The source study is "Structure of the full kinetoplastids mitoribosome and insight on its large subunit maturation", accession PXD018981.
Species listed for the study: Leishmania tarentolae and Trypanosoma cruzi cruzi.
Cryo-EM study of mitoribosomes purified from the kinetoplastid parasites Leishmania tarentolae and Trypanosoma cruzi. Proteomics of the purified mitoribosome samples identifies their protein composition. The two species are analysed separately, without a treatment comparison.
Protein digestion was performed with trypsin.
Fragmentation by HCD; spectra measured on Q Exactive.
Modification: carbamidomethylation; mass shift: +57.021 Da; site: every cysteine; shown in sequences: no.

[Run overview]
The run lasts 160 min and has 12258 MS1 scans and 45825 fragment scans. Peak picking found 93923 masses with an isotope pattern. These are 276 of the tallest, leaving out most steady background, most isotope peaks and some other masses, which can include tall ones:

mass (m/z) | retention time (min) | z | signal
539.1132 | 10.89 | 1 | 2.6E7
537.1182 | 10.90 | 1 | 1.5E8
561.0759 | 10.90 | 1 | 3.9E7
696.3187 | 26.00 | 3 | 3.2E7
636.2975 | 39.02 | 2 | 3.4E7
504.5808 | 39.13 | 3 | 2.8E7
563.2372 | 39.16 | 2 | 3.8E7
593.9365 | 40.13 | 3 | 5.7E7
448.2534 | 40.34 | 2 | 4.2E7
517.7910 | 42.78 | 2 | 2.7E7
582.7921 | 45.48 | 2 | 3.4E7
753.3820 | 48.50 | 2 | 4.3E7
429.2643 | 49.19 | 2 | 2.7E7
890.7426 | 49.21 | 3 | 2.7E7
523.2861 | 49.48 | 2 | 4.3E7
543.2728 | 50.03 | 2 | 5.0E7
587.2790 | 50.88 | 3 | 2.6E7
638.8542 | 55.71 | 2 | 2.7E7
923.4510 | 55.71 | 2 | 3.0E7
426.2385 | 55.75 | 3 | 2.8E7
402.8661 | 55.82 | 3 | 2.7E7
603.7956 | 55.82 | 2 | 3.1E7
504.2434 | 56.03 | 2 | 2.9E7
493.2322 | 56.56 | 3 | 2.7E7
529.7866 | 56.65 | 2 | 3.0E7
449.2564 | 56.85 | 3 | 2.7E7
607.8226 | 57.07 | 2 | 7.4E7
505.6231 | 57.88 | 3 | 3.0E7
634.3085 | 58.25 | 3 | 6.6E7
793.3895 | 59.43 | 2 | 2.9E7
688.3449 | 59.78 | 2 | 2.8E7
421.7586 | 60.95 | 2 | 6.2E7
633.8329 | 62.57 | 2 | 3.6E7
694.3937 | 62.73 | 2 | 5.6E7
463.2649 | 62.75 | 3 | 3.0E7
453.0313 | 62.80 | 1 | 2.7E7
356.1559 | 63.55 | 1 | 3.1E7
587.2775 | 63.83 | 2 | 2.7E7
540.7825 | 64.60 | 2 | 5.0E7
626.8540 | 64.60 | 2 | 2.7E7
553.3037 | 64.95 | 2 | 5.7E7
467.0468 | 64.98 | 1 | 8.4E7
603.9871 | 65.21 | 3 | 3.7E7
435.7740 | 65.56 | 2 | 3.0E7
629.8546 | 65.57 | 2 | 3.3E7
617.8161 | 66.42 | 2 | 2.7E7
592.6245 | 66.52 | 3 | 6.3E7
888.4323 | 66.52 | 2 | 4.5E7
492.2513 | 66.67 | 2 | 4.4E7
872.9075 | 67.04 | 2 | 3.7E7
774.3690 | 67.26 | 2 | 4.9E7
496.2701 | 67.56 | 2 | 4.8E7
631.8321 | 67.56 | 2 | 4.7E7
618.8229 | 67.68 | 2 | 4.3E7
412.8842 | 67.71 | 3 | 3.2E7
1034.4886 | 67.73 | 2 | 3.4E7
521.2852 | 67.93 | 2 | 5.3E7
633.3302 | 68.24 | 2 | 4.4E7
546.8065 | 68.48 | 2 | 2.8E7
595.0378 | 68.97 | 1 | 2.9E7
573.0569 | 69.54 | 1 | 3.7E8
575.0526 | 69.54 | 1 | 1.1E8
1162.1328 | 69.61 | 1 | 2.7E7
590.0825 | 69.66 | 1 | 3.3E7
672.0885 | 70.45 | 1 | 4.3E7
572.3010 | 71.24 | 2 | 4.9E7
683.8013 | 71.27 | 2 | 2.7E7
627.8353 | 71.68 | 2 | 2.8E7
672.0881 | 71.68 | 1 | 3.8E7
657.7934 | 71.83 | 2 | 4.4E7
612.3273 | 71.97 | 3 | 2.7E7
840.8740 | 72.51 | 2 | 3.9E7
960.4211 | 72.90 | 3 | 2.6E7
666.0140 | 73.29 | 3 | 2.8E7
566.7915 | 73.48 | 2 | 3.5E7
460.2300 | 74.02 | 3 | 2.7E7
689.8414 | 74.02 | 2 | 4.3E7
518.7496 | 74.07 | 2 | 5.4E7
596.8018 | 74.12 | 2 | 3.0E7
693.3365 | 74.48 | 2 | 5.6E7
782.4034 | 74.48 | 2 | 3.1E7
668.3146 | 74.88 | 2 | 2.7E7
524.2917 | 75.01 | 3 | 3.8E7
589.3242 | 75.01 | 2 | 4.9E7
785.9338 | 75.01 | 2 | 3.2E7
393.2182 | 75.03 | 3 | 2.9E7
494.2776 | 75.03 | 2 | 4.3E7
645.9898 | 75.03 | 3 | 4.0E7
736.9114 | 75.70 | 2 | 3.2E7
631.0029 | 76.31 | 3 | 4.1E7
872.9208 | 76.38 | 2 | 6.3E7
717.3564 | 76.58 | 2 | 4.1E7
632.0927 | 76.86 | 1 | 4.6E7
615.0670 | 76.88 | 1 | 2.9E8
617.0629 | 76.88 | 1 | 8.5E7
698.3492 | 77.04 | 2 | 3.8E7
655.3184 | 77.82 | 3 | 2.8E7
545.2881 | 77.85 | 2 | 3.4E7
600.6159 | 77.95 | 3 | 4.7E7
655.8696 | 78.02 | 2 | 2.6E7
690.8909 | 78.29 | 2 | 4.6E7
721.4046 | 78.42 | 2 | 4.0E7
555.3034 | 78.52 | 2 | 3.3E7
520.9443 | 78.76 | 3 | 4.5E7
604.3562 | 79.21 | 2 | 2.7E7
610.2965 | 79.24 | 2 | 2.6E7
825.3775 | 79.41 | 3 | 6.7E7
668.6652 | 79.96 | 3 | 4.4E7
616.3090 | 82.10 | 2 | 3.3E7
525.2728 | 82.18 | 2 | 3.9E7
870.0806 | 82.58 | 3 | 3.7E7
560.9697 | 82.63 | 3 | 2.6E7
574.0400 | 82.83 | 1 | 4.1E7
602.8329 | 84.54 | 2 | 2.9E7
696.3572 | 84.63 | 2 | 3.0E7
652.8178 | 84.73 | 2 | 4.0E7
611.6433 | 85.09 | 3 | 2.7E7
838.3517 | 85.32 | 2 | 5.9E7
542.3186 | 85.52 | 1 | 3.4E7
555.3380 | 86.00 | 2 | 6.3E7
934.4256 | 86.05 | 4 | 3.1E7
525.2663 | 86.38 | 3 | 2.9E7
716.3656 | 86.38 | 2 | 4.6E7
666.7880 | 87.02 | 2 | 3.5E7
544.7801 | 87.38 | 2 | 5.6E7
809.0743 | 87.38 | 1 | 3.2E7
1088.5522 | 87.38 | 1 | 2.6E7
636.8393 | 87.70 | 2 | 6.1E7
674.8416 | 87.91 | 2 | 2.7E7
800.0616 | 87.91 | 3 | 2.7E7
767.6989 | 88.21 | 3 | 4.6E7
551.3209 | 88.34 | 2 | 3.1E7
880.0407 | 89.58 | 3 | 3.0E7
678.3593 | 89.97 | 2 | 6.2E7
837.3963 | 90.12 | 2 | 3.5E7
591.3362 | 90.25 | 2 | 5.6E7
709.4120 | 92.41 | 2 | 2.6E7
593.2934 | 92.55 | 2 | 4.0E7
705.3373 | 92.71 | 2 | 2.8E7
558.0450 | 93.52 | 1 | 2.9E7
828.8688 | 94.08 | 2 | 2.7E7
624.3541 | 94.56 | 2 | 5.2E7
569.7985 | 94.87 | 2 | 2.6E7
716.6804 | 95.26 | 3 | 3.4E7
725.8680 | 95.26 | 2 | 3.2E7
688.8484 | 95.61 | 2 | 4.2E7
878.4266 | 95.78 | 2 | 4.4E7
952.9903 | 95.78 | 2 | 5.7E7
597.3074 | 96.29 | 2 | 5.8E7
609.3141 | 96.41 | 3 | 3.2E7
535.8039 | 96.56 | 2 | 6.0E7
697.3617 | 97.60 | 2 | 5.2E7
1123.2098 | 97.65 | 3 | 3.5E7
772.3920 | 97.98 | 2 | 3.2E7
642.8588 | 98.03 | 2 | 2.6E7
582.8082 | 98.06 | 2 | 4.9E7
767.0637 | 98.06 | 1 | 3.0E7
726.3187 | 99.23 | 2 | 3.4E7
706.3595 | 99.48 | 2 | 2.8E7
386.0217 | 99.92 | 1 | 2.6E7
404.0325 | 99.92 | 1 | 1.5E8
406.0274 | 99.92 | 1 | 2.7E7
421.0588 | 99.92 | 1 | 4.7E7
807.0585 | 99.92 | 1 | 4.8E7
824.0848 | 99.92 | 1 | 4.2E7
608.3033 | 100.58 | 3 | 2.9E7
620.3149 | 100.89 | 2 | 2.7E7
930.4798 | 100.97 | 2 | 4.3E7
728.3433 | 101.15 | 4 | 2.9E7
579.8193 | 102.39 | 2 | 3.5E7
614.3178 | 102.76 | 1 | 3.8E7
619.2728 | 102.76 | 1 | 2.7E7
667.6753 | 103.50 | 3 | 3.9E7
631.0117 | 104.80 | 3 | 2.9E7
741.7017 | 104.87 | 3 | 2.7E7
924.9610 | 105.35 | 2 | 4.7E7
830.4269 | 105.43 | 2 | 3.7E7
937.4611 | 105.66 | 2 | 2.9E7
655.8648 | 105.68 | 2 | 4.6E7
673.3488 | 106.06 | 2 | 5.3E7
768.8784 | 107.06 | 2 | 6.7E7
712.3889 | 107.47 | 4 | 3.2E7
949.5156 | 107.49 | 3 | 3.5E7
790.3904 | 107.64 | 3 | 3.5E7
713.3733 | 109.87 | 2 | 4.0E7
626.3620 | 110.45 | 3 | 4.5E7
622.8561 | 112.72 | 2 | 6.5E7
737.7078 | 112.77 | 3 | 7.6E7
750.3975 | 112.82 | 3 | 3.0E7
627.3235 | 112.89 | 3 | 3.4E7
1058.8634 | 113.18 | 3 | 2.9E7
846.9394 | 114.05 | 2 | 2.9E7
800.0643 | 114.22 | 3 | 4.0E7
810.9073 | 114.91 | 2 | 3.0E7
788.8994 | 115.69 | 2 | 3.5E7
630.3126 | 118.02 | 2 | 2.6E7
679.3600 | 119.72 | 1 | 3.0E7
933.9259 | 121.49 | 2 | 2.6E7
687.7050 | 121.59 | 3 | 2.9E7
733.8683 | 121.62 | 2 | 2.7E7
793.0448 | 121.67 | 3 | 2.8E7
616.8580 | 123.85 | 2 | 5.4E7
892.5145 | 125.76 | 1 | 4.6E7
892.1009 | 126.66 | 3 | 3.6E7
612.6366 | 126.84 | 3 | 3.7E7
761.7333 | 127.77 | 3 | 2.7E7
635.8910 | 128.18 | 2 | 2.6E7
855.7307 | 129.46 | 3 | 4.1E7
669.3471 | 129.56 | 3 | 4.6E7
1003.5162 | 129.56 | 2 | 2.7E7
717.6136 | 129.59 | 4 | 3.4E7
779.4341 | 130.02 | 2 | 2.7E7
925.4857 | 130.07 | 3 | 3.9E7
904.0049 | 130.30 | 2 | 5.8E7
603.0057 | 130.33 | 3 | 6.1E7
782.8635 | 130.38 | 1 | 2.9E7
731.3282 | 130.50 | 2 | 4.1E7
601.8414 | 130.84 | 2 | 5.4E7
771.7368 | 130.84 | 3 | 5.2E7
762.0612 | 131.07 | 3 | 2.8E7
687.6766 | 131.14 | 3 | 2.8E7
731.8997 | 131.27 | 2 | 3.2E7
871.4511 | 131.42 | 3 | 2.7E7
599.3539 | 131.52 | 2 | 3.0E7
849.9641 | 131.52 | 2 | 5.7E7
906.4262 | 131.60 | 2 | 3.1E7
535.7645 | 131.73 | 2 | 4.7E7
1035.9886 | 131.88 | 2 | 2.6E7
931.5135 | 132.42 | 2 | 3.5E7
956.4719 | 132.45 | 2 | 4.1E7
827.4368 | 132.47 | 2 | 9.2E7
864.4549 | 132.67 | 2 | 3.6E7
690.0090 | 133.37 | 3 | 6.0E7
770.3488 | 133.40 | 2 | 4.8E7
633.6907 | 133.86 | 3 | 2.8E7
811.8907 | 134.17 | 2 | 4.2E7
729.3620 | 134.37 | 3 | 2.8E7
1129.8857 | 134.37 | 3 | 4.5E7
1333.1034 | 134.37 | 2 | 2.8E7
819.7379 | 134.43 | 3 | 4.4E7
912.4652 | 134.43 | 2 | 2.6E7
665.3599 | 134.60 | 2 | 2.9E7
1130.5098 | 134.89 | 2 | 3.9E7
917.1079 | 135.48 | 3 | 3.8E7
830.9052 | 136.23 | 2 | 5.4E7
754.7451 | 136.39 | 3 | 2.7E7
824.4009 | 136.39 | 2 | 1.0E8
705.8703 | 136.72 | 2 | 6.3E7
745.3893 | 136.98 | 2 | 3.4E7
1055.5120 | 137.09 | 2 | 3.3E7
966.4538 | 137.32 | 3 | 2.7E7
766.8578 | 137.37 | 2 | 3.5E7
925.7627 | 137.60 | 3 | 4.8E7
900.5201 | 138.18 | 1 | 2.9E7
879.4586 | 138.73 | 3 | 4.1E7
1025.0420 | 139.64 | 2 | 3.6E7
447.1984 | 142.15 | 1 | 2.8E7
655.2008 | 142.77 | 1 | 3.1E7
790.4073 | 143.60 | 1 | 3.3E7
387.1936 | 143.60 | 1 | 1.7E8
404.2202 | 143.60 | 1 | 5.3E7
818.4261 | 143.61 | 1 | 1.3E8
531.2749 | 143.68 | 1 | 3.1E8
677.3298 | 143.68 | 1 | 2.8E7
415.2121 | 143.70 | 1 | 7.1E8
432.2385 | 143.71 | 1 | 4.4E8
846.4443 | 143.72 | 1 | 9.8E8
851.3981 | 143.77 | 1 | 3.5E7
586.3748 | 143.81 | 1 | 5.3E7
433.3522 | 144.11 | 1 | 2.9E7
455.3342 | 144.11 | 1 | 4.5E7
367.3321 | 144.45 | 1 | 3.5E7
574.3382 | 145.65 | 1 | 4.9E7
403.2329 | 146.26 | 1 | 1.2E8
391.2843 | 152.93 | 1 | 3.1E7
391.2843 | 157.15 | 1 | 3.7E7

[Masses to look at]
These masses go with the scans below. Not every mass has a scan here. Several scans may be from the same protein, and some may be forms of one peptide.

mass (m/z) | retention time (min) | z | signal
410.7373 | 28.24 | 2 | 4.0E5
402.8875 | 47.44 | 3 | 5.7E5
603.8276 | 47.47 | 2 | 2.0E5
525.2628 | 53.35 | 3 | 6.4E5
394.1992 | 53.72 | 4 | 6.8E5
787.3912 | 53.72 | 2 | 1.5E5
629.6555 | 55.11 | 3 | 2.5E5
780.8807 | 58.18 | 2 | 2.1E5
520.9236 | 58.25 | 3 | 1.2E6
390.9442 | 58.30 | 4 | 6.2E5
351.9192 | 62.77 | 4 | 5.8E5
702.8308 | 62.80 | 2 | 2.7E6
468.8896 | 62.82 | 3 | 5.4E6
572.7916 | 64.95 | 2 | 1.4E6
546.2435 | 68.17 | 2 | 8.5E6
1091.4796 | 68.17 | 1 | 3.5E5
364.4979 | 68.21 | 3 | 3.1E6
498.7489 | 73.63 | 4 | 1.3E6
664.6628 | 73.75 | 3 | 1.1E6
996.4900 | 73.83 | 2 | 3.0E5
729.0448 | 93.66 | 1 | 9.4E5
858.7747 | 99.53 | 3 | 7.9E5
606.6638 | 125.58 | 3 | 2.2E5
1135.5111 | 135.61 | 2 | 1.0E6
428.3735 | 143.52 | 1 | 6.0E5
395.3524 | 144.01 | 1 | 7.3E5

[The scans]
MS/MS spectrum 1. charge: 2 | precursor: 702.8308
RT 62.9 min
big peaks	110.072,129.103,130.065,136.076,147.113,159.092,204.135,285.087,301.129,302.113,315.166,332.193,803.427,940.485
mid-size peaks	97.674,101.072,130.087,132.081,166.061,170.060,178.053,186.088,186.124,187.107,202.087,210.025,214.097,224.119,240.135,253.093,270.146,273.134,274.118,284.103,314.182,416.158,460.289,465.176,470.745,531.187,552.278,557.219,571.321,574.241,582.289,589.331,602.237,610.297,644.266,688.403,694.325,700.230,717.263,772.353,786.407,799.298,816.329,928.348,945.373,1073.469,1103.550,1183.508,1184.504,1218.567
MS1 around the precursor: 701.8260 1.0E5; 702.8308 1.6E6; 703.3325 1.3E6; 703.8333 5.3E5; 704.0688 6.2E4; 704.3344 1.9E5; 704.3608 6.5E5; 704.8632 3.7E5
Assignments:
101.072,Imm-Q
110.072,Imm-H
129.103,y1-H2O
130.087,y1-NH3
136.076,Imm-Y
147.113,y1
159.092,Imm-W
186.088,internal QG
186.124,y2-H2O
187.107,y2-NH3
204.135,y2
253.093,internal HD
273.134,internal YH-CO
274.118,a2
284.103,b2-H2O
301.129,internal YH
302.113,b2
314.182,y3-H2O
315.166,y3-NH3
332.193,y3
416.158,internal DYH
460.289,y4
465.176,b3
470.745,y8++
531.187,internal DYHD
552.278,y9++
571.321,y5-H2O
574.241,a4
589.331,y5
602.237,b4
688.403,y6
717.263,b5
786.407,y7-NH3
803.427,y7
816.329,b6
940.485,y8
945.373,b7
1073.469,b8
1103.550,y9
1183.508,b9-H2O
1184.504,b9-NH3
1218.567,y10
Call: WDYHDVEKQGK
Chance of being right: 99%
Protein: Uncharacterized protein (LtaPh_2409100, A0A640KI98)

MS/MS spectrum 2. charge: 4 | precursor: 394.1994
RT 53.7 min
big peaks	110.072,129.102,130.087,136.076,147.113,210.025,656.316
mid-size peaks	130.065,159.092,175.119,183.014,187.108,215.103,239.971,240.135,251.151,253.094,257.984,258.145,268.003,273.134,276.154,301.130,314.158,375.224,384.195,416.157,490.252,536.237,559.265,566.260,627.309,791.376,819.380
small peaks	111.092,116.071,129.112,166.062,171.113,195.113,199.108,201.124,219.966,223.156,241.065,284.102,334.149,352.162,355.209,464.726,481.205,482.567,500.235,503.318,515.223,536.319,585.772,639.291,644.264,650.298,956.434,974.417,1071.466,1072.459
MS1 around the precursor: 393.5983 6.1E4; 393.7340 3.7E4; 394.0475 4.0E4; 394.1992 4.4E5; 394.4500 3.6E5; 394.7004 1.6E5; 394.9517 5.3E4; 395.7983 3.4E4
Assignments: no ion series assigned
Call: unknown

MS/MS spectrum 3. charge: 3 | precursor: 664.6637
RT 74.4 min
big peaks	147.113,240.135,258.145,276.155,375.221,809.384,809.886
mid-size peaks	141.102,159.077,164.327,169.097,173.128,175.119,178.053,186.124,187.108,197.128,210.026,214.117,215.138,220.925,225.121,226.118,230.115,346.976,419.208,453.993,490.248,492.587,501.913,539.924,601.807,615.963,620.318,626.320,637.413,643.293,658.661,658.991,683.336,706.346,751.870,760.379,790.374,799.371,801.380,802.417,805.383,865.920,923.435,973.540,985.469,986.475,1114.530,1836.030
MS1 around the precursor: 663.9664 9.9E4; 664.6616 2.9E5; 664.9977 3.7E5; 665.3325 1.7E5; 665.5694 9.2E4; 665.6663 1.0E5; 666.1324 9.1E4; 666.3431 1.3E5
Assignments:
147.113,y1
258.145,y2-H2O
276.155,y2
375.221,y3
419.208,b3
490.248,y4
601.807,b9++
626.320,y14+++
658.661,precursor-H2O+++
658.991,precursor-NH3+++
683.336,b10++
751.870,b11++
790.374,y6
809.384,b12++
809.886,b12++ M+1
923.435,b14++
Call: DFRKPTRWDYHDVEK
Chance of being right: 99%
Protein: Uncharacterized protein (LtaPh_2409100, A0A640KI98)

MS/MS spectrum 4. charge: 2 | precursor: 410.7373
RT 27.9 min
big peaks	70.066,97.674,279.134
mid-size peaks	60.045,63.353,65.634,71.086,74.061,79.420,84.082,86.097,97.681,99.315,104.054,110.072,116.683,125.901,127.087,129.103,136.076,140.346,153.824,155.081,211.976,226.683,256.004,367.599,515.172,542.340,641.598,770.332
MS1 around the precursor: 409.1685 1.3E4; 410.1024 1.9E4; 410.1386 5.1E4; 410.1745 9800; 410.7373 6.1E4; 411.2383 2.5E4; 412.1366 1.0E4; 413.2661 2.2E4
Assignments:
60.045,Imm-S
70.066,Imm-P
84.082,Imm-K-NH3
86.097,Imm-L/I
136.076,Imm-Y
279.134,y2
542.340,b5
Call: RKISGPY
Chance of being right: 60%
Other possibilities: another sequence or form, 40%
Protein: Uncharacterized protein (LtaPh_2409100, A0A640KI98), if the peptide is right

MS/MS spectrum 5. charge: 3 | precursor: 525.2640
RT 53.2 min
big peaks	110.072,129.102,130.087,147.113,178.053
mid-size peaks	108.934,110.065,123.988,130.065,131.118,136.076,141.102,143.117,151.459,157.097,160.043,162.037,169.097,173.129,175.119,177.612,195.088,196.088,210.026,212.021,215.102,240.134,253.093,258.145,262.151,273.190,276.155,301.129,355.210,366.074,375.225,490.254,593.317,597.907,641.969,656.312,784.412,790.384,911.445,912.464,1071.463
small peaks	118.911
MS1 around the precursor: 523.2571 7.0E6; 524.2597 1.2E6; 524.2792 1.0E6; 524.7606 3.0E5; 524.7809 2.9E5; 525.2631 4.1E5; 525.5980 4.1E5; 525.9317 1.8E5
Compared with scan 3, this peptide measures about 418.20 Da lighter. The peaks in common include scan 3's y1, y2, y3, y4 and y6.
Assignments:
110.072,Imm-H
129.102,y1-H2O
130.087,y1-NH3
136.076,Imm-Y
147.113,y1
258.145,y2-H2O
276.155,y2
355.210,internal PTR
375.225,y3
490.254,y4
656.312,internal PTRWD
784.412,b6
790.384,y6
Call: KPTRWDYHDVEK
Chance of being right: 90%
Protein: Uncharacterized protein (LtaPh_2409100, A0A640KI98)

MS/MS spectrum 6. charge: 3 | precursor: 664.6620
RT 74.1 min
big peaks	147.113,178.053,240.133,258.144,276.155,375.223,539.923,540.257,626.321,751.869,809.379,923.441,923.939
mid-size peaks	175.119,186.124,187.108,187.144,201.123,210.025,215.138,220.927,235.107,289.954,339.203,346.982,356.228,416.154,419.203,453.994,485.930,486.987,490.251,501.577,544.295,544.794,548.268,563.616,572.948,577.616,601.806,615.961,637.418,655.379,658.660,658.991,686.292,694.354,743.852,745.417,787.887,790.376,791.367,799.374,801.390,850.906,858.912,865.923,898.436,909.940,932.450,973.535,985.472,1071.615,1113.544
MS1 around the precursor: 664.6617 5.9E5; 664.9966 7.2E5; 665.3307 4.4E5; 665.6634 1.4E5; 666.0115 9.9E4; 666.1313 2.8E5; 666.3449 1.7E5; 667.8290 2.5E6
The same precursor as scan 3 and at about the same time. Shared peaks include that scan's b12++, b14++, y1, y2, y3, y4, y6 and y14+++.
Assignments:
147.113,y1
235.107,a2
258.144,y2-H2O
276.155,y2
375.223,y3
416.154,internal DYH
419.203,b3
490.251,y4
544.295,b8++
544.794,b8++ M+1
601.806,b9++
626.321,y14+++
658.660,precursor-H2O+++
658.991,precursor-NH3+++
751.869,b11++
790.376,y6
809.379,b12++
858.912,b13++
923.441,b14++
923.939,b14++ M+1
Call: DFRKPTRWDYHDVEK
Chance of being right: 99%
Protein: Uncharacterized protein (LtaPh_2409100, A0A640KI98)

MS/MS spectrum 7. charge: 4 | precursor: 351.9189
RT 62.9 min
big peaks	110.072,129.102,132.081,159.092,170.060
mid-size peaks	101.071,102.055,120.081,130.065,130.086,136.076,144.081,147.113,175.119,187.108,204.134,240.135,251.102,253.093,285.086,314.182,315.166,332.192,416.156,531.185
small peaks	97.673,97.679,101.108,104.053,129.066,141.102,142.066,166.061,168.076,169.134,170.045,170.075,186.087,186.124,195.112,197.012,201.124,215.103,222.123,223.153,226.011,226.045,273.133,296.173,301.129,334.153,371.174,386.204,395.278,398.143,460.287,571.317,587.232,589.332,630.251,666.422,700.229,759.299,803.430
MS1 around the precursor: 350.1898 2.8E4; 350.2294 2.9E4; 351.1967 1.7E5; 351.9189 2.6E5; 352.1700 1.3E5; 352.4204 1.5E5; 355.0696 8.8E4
Same neutral mass as scan 1, at another charge and at about the same time. The peaks in common include scan 1's y1, y2, y3, y4, y5 and y7.
Assignments:
101.071,Imm-Q
101.108,Imm-K
102.055,Imm-E
110.072,Imm-H
129.102,y1-H2O
130.086,y1-NH3
136.076,Imm-Y
147.113,y1
159.092,Imm-W
186.124,y2-H2O
187.108,y2-NH3
204.134,y2
314.182,y3-H2O
315.166,y3-NH3
332.192,y3
386.204,internal EKQ
416.156,internal DYH
460.287,y4
531.185,internal DYHD
571.317,y5-H2O
589.332,y5
803.430,y7
Call: WDYHDVEKQGK
Chance of being right: 99%
Protein: Uncharacterized protein (LtaPh_2409100, A0A640KI98)

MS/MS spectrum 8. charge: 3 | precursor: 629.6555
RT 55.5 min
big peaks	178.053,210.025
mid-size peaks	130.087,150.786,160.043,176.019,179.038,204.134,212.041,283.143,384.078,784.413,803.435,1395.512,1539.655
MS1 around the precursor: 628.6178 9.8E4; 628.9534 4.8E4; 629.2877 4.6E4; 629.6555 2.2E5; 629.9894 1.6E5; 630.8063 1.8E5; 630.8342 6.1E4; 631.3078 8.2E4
Relative to scan 1, this peptide measures about 482.30 Da heavier. The peaks in common include scan 1's y2 and y7. Shifted by that mass: scan 1's b2 to 784.413 (b6 here).
Assignments:
130.087,y1-NH3
204.134,y2
784.413,b6
803.435,y7
Call: KPTRWDYHDVEKQGK
Chance of being right: 60%
Other possibilities: another sequence or form, 40%
Protein: Uncharacterized protein (LtaPh_2409100, A0A640KI98), if the peptide is right

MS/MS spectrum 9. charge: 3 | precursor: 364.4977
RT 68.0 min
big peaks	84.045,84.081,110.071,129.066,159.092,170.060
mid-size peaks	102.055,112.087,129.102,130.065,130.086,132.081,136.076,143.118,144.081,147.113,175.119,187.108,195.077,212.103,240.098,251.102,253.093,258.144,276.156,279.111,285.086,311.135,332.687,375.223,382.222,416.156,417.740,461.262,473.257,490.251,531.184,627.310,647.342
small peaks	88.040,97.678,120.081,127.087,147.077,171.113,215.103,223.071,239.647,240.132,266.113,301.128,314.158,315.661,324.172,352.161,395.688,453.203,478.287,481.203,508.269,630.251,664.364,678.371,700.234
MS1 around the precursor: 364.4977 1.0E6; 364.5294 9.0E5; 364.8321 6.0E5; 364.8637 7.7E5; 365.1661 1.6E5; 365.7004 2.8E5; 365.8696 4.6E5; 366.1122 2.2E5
Compared with scan 7, the neutral mass is about 313.18 Da lighter. Recurring here: scan 7's y1. Moved by the same mass: that scan's y5 to 276.156 (y2 here), y7 to 490.251 (y4 here).
Assignments:
84.045,Imm-E-H2O
84.081,Imm-K-NH3
88.040,Imm-D
102.055,Imm-E
110.071,Imm-H
129.102,y1-H2O
130.086,y1-NH3
136.076,Imm-Y
147.113,y1
159.092,Imm-W
258.144,y2-H2O
276.156,y2
314.158,y5++
352.161,internal HDV
375.223,y3
395.688,y6++
416.156,internal DYH
453.203,y7++
481.203,internal HDVE
490.251,y4
531.184,internal DYHD
627.310,y5
Call: WDYHDVEK
Chance of being right: 99%
Protein: Uncharacterized protein (LtaPh_2409100, A0A640KI98)

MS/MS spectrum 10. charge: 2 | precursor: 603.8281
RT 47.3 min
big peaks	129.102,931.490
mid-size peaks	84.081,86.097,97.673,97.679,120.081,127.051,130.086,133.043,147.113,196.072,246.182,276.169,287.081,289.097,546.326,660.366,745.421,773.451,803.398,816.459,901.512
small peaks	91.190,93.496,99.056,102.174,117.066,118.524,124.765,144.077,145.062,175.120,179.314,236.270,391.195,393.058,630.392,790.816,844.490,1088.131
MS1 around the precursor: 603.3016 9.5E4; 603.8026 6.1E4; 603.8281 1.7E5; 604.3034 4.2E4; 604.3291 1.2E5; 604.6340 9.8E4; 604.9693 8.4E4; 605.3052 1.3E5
Assignments:
84.081,Imm-K-NH3
86.097,Imm-L/I
120.081,Imm-F
129.102,y1-H2O
130.086,y1-NH3
147.113,y1
276.169,b2
391.195,b3
630.392,y5
745.421,y6
816.459,y7
931.490,y8
Call: FKDADDVLRK
Chance of being right: 90%
Protein: Uncharacterized protein (LtaPh_3510000, A0A640KYG1)
Probably co-isolated: GSCGALNSNVVK/2 at m/z 603.30, with b2 145.062, y2 246.182, y5 546.326, y6 660.366, y7 773.451, y8 844.490, y9 901.512

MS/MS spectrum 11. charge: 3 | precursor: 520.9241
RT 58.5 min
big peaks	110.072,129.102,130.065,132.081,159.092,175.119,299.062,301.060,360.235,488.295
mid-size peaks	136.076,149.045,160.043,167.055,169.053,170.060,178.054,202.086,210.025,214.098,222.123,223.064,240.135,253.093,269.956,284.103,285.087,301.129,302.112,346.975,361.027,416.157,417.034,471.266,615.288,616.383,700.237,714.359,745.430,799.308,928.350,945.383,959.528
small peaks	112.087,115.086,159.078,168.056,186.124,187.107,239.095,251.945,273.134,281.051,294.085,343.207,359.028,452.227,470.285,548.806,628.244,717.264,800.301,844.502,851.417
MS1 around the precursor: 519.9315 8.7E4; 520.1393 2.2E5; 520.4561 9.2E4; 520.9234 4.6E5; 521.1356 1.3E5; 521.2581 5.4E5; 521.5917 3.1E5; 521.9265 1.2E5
Relative to scan 1, this peptide measures about 156.10 Da heavier. The peaks in common include scan 1's b2, b5 and b7. Shifted by that mass: scan 1's y2 to 360.235 (y3 here), y3 to 488.295 (y4 here), y4 to 616.383 (y5 here), y5 to 745.430 (y6 here), y6 to 844.502 (y7 here).
Assignments:
110.072,Imm-H
112.087,Imm-R-NH3
136.076,Imm-Y
159.092,Imm-W
175.119,y1
186.124,internal GK
253.093,internal HD
273.134,internal YH-CO
284.103,b2-H2O
301.129,internal YH
302.112,b2
343.207,y3-NH3
360.235,y3
416.157,internal DYH
470.285,y4-H2O
471.266,y4-NH3
488.295,y4
616.383,y5
717.264,b5
745.430,y6
844.502,y7
945.383,b7
959.528,y8
Call: WDYHDVEKQGKR
Chance of being right: 99%
Protein: Uncharacterized protein (LtaPh_2409100, A0A640KI98)
Probably co-isolated: KQYYQHVYNYR/3 at m/z 521.26, with y3 452.227, y4 615.288, y5 714.359, y6 851.417

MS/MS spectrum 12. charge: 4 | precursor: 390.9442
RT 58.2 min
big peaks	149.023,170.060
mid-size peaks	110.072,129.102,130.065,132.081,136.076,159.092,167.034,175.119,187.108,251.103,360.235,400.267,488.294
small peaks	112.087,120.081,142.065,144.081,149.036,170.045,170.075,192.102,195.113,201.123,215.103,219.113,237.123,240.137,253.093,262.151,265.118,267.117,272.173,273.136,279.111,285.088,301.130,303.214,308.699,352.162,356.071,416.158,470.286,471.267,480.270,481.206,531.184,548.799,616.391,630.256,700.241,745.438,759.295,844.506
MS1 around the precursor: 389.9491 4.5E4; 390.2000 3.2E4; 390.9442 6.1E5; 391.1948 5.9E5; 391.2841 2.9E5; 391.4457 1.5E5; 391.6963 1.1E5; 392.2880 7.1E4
The same neutral mass as scan 11, in a different charge state and at about the same time. Recurring here: scan 11's y1, y3, y4, y5, y6 and y7.
Assignments:
110.072,Imm-H
112.087,Imm-R-NH3
136.076,Imm-Y
159.092,Imm-W
175.119,y1
303.214,y2
308.699,y5++
352.162,internal HDV
360.235,y3
416.158,internal DYH
470.286,y4-H2O
471.267,y4-NH3
480.270,y8++
481.206,internal HDVE
488.294,y4
531.184,internal DYHD
548.799,y9++
616.391,y5
745.438,y6
844.506,y7
Call: WDYHDVEKQGKR
Chance of being right: 99%
Protein: Uncharacterized protein (LtaPh_2409100, A0A640KI98)

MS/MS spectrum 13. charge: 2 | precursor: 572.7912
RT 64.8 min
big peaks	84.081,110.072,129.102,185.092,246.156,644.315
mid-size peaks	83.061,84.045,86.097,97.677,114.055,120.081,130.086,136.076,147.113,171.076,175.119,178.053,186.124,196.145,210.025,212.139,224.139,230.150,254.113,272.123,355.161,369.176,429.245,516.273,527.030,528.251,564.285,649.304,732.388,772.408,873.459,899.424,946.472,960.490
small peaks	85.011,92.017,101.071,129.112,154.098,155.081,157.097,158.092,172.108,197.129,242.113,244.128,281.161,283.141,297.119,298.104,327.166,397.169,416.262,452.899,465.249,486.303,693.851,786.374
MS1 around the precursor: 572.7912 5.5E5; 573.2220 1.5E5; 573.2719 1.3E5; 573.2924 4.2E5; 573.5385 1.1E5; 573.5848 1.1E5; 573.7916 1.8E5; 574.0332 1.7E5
Assignments:
84.081,Imm-K-NH3
114.055,b1
129.112,Imm-R
157.097,a2
158.092,y1-NH3
175.119,y1
185.092,b2
212.139,internal TK-H2O
230.150,internal TK
244.128,a3
246.156,y2
254.113,b3-H2O
272.123,b3
355.161,b4-H2O
516.273,y9++
644.315,y5
772.408,y6
873.459,y7
899.424,b8
960.490,y8
Call: [Acetyl]-AASTKPWDAR
Chance of being right: 99%
Protein: Mitochondrial phosphate transporter, putative (LtaPh_3544561, A0A640KVE8)

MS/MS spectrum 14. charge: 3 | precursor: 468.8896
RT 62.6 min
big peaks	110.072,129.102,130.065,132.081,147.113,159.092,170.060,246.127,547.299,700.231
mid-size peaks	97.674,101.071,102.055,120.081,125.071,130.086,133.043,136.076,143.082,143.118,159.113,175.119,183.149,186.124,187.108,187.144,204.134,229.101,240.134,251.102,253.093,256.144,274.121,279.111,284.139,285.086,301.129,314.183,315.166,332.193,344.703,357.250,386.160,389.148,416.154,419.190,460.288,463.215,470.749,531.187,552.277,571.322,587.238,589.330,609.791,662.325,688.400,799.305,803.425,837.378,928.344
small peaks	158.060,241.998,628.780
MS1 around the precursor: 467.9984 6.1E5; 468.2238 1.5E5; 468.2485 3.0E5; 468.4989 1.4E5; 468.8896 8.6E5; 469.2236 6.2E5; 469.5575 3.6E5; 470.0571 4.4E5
The same neutral mass as scan 1, in a different charge state and at about the same time. The peaks in common include that scan's y2, y3, y4, y5, y6, y7, y8++ and y9++.
Assignments:
101.071,Imm-Q
102.055,Imm-E
110.072,Imm-H
129.102,y1-H2O
130.086,y1-NH3
136.076,Imm-Y
147.113,y1
159.092,Imm-W
186.124,y2-H2O
187.108,y2-NH3
204.134,y2
274.121,a2
314.183,y3-H2O
315.166,y3-NH3
332.193,y3
344.703,y6++
416.154,internal DYH
460.288,y4
463.215,precursor-NH3+++
470.749,y8++
531.187,internal DYHD
552.277,y9++
571.322,y5-H2O
589.330,y5
609.791,y10++
688.400,y6
803.425,y7
Call: WDYHDVEKQGK
Chance of being right: 99%
Protein: Uncharacterized protein (LtaPh_2409100, A0A640KI98)

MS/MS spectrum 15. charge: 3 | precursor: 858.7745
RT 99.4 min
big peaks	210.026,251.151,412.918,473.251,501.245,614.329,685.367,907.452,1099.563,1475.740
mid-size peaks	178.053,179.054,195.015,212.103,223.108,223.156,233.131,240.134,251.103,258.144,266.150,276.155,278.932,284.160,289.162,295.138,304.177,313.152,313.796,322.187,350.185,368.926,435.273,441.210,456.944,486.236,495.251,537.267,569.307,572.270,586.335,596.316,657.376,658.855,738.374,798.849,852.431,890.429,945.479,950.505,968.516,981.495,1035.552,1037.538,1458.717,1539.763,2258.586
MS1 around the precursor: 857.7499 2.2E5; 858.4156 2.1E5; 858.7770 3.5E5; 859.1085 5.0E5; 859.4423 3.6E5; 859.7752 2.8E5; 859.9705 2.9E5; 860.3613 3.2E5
Assignments: no ion series assigned
Call: unknown

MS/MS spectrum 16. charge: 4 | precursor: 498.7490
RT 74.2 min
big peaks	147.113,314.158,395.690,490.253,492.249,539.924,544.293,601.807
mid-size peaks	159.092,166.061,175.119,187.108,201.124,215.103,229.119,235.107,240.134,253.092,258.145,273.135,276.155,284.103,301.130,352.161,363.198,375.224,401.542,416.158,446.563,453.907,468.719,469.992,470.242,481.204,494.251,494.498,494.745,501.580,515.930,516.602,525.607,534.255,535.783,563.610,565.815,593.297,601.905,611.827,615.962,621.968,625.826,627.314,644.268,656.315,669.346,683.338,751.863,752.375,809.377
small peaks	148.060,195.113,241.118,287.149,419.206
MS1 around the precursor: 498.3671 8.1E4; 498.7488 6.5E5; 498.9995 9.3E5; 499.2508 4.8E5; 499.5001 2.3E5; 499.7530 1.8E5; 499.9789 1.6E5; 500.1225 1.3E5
Same neutral mass as scan 3, in a different charge state and at about the same time. Recurring here: scan 3's b9++, b10++, b11++, b12++, y1, y2, y3 and y4.
Assignments:
147.113,y1
159.092,Imm-W
187.108,internal DV-CO
201.124,internal VE-CO
215.103,internal DV
229.119,internal VE
235.107,a2
253.092,internal HD
258.145,y2-H2O
273.135,internal YH-CO
276.155,y2
301.130,internal YH
314.158,y5++
352.161,internal HDV
363.198,b8+++
375.224,y3
395.690,y6++
401.542,b9+++
416.158,internal DYH
419.206,b3
469.992,y14++++
470.242,y14++++ M+1
481.204,internal HDVE
490.253,y4
494.251,precursor-H2O++++
494.498,precursor-NH3++++
494.745,precursor-NH3++++ M+1
501.580,b11+++
535.783,b8-NH3++
539.924,b12+++
544.293,b8++
593.297,b9-NH3++
601.807,b9++
615.962,b14+++
627.314,y5
656.315,internal PTRWD
683.338,b10++
751.863,b11++
809.377,b12++
Call: DFRKPTRWDYHDVEK
Chance of being right: 99%
Protein: Uncharacterized protein (LtaPh_2409100, A0A640KI98)

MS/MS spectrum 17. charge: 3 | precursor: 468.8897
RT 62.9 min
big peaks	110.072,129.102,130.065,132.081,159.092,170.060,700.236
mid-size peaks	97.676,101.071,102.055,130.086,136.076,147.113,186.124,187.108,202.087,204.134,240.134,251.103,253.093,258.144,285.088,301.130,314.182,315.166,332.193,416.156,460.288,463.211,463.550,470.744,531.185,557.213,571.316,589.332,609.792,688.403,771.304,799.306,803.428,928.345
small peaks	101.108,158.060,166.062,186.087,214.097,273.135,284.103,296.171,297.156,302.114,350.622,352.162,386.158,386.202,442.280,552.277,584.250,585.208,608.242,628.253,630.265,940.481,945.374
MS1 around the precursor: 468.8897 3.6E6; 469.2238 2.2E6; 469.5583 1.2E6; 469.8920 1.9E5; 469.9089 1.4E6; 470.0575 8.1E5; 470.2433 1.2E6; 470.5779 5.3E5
The same neutral mass as scan 1, in a different charge state and at about the same time. The peaks in common include that scan's y3, y4, y5, y6, y7, y8, y8++ and y9++.
Assignments:
101.071,Imm-Q
101.108,Imm-K
102.055,Imm-E
110.072,Imm-H
129.102,y1-H2O
130.086,y1-NH3
136.076,Imm-Y
147.113,y1
159.092,Imm-W
186.087,internal QG
186.124,y2-H2O
187.108,y2-NH3
204.134,y2
240.134,internal EK-H2O
253.093,internal HD
258.144,internal EK
273.135,internal YH-CO
284.103,b2-H2O
301.130,internal YH
302.114,b2
314.182,y3-H2O
315.166,y3-NH3
332.193,y3
352.162,internal HDV
386.202,internal EKQ
416.156,internal DYH
442.280,y4-H2O
460.288,y4
463.211,precursor-NH3+++
463.550,precursor-NH3+++ M+1
470.744,y8++
531.185,internal DYHD
552.277,y9++
571.316,y5-H2O
589.332,y5
609.792,y10++
688.403,y6
803.428,y7
940.481,y8
945.374,b7
Call: WDYHDVEKQGK
Chance of being right: 99%
Protein: Uncharacterized protein (LtaPh_2409100, A0A640KI98)

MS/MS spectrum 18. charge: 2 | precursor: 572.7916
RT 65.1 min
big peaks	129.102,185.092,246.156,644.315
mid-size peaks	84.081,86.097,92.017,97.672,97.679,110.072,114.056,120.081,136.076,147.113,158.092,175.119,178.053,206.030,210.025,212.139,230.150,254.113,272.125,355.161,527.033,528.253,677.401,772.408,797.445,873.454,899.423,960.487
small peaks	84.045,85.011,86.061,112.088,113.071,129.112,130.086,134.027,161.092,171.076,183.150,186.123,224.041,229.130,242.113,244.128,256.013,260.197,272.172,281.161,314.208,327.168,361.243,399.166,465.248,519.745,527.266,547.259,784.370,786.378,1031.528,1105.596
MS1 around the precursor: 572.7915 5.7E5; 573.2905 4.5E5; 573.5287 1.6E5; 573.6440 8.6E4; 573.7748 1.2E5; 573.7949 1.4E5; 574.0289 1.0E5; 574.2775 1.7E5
The same precursor as scan 13 and at about the same time. The peaks in common include that scan's b3, b8, y1, y2, y5, y6, y7 and y8.
Assignments:
84.081,Imm-K-NH3
86.061,a1
112.088,Imm-R-NH3
114.056,b1
129.112,Imm-R
158.092,y1-NH3
175.119,y1
185.092,b2
212.139,internal TK-H2O
229.130,y2-NH3
230.150,internal TK
244.128,a3
246.156,y2
254.113,b3-H2O
272.125,b3
355.161,b4-H2O
399.166,internal PWD
547.259,y4
644.315,y5
772.408,y6
873.454,y7
899.423,b8
960.487,y8
1031.528,y9
Call: [Acetyl]-AASTKPWDAR
Chance of being right: 99%
Protein: Mitochondrial phosphate transporter, putative (LtaPh_3544561, A0A640KVE8)

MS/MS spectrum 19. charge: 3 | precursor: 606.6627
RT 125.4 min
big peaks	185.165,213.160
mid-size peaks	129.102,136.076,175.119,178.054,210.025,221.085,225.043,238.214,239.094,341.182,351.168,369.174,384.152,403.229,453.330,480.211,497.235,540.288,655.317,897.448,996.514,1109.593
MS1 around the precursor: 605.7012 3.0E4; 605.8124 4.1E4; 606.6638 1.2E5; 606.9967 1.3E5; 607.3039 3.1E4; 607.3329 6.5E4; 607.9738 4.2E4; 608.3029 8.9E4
Assignments: no ion series assigned
Call: none found

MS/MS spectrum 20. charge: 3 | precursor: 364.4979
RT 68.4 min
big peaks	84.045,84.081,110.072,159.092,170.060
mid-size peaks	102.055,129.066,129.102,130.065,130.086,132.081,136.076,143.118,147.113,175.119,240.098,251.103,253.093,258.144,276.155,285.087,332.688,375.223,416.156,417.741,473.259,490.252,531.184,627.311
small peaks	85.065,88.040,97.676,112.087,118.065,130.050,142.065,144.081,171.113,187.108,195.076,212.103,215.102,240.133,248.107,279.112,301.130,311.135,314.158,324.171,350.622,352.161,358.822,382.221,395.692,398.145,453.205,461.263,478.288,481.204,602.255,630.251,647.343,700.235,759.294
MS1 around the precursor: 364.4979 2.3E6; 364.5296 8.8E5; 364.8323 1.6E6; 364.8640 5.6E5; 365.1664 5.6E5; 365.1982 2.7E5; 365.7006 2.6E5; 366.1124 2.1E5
Same precursor as scan 9 and at about the same time. Shared peaks include that scan's y1, y2, y3, y4, y5, y5++, y6++ and y7++.
Assignments:
84.045,Imm-E-H2O
84.081,Imm-K-NH3
88.040,Imm-D
102.055,Imm-E
110.072,Imm-H
129.102,y1-H2O
130.086,y1-NH3
136.076,Imm-Y
147.113,y1
159.092,Imm-W
258.144,y2-H2O
276.155,y2
314.158,y5++
352.161,internal HDV
358.822,precursor-NH3+++
375.223,y3
395.692,y6++
416.156,internal DYH
453.205,y7++
481.204,internal HDVE
490.252,y4
531.184,internal DYHD
627.311,y5
Call: WDYHDVEK
Chance of being right: 99%
Protein: Uncharacterized protein (LtaPh_2409100, A0A640KI98)

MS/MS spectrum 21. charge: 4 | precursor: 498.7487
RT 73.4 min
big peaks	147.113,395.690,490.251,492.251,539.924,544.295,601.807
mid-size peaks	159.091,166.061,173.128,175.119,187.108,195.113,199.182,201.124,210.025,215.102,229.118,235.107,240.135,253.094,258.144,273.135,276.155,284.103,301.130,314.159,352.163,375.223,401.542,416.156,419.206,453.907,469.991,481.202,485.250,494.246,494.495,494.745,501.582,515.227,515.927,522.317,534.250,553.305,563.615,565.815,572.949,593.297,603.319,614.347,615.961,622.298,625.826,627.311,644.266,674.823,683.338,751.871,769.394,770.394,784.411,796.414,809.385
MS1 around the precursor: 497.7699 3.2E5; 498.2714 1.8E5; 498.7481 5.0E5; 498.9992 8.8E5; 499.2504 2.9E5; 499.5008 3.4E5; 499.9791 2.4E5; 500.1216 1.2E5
The same precursor as scan 16. Recurring here: that scan's y1, y2, y3, y4, y5, y5++, y6++ and y14++++.
Assignments:
147.113,y1
159.091,Imm-W
187.108,internal DV-CO
201.124,internal VE-CO
215.102,internal DV
229.118,internal VE
235.107,a2
253.094,internal HD
258.144,y2-H2O
273.135,internal YH-CO
276.155,y2
301.130,internal YH
314.159,y5++
352.163,internal HDV
375.223,y3
395.690,y6++
401.542,b9+++
416.156,internal DYH
419.206,b3
469.991,y14++++
481.202,internal HDVE
490.251,y4
494.246,precursor-H2O++++
494.495,precursor-NH3++++
494.745,precursor-NH3++++ M+1
501.582,b11+++
515.227,internal YHDV
539.924,b12+++
544.295,b8++
572.949,b13+++
593.297,b9-NH3++
601.807,b9++
615.961,b14+++
627.311,y5
674.823,y10++
683.338,b10++
751.871,b11++
809.385,b12++
Call: DFRKPTRWDYHDVEK
Chance of being right: 99%
Protein: Uncharacterized protein (LtaPh_2409100, A0A640KI98)

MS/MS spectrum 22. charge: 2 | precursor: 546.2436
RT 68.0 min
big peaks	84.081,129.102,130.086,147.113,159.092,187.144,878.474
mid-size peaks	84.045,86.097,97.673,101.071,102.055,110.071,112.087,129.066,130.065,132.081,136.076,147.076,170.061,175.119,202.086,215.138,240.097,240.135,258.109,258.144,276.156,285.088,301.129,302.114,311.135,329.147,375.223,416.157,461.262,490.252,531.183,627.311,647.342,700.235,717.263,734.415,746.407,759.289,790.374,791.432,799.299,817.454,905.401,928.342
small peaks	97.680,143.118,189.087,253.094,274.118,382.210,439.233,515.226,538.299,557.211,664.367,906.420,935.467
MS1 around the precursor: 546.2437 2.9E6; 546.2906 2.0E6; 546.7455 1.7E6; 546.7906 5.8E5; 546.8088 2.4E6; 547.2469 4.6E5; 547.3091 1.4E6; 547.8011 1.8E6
The same neutral mass as scan 20, in a different charge state and at about the same time. Recurring here: that scan's y1, y2, y3, y4 and y5.
Assignments:
84.045,Imm-E-H2O
84.081,Imm-K-NH3
102.055,Imm-E
110.071,Imm-H
129.102,y1-H2O
130.086,y1-NH3
136.076,Imm-Y
147.113,y1
159.092,Imm-W
258.144,y2-H2O
274.118,a2
276.156,y2
302.114,b2
375.223,y3
416.157,internal DYH
490.252,y4
515.226,internal YHDV
531.183,internal DYHD
627.311,y5
717.263,b5
790.374,y6
905.401,y7
Call: WDYHDVEK
Chance of being right: 99%
Protein: Uncharacterized protein (LtaPh_2409100, A0A640KI98)

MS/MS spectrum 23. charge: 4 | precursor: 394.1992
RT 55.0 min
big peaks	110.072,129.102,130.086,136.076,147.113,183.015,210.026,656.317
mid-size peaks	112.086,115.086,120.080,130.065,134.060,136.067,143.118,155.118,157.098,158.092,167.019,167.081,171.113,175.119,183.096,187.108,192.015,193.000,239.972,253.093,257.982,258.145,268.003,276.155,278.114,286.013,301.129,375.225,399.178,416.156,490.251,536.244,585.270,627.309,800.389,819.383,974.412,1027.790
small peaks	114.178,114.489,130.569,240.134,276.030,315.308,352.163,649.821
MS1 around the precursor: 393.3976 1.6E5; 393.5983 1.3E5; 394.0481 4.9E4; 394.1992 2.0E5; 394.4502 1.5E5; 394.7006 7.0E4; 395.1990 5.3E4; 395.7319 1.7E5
The same neutral mass as scan 5, in a different charge state, but 2 min later. Shared peaks include scan 5's y1, y2, y3 and y4.
Assignments:
110.072,Imm-H
112.086,Imm-R-NH3
129.102,y1-H2O
130.086,y1-NH3
136.076,Imm-Y
147.113,y1
258.145,y2-H2O
276.155,y2
352.163,internal HDV
375.225,y3
416.156,internal DYH
490.251,y4
627.309,y5
649.821,b10++
656.317,internal PTRWD
819.383,internal PTRWDY
Call: KPTRWDYHDVEK
Chance of being right: 90%
Protein: Uncharacterized protein (LtaPh_2409100, A0A640KI98)

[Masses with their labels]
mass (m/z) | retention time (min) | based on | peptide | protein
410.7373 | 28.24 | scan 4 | RKISGPY (uncertain) | Uncharacterized protein (A0A640KI98), if the peptide is right
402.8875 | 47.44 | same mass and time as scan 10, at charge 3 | FKDADDVLRK | Uncharacterized protein (A0A640KYG1)
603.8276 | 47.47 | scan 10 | FKDADDVLRK | Uncharacterized protein (A0A640KYG1)
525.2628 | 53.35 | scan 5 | KPTRWDYHDVEK | Uncharacterized protein (A0A640KI98)
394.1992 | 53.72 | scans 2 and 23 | KPTRWDYHDVEK | Uncharacterized protein (A0A640KI98)
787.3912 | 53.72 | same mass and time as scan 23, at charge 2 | KPTRWDYHDVEK | Uncharacterized protein (A0A640KI98)
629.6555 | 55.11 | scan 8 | KPTRWDYHDVEKQGK (uncertain) | Uncharacterized protein (A0A640KI98), if the peptide is right
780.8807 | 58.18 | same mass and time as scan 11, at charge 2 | WDYHDVEKQGKR | Uncharacterized protein (A0A640KI98)
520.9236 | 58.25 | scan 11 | WDYHDVEKQGKR | Uncharacterized protein (A0A640KI98)
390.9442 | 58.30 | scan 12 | WDYHDVEKQGKR | Uncharacterized protein (A0A640KI98)
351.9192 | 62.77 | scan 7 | WDYHDVEKQGK | Uncharacterized protein (A0A640KI98)
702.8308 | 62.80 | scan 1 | WDYHDVEKQGK | Uncharacterized protein (A0A640KI98)
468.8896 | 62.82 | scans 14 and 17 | WDYHDVEKQGK | Uncharacterized protein (A0A640KI98)
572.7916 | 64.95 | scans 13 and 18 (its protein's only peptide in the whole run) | [Acetyl]-AASTKPWDAR | Mitochondrial phosphate transporter, putative (A0A640KVE8) (rests on one peptide)
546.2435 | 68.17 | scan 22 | WDYHDVEK | Uncharacterized protein (A0A640KI98)
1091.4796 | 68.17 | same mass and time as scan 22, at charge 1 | WDYHDVEK | Uncharacterized protein (A0A640KI98)
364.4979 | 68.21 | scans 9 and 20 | WDYHDVEK | Uncharacterized protein (A0A640KI98)
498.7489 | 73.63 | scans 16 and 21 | DFRKPTRWDYHDVEK | Uncharacterized protein (A0A640KI98)
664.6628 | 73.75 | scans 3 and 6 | DFRKPTRWDYHDVEK | Uncharacterized protein (A0A640KI98)
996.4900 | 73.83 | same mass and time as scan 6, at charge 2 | DFRKPTRWDYHDVEK | Uncharacterized protein (A0A640KI98)
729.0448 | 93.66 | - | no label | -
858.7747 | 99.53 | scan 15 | no label | -
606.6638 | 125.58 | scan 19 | no label | -
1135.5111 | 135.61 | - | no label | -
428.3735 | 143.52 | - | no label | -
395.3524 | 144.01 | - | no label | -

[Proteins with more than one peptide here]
- Scans 1, 3, 5, 6, 7, 9, 11, 12, 14, 16, 17, 20, 21, 22 and 23: 5 peptides of Uncharacterized protein (LtaPh_2409100, A0A640KI98). These scans cover residues 787-805 of its 811 residues. Scans 4 and 8 may belong here too.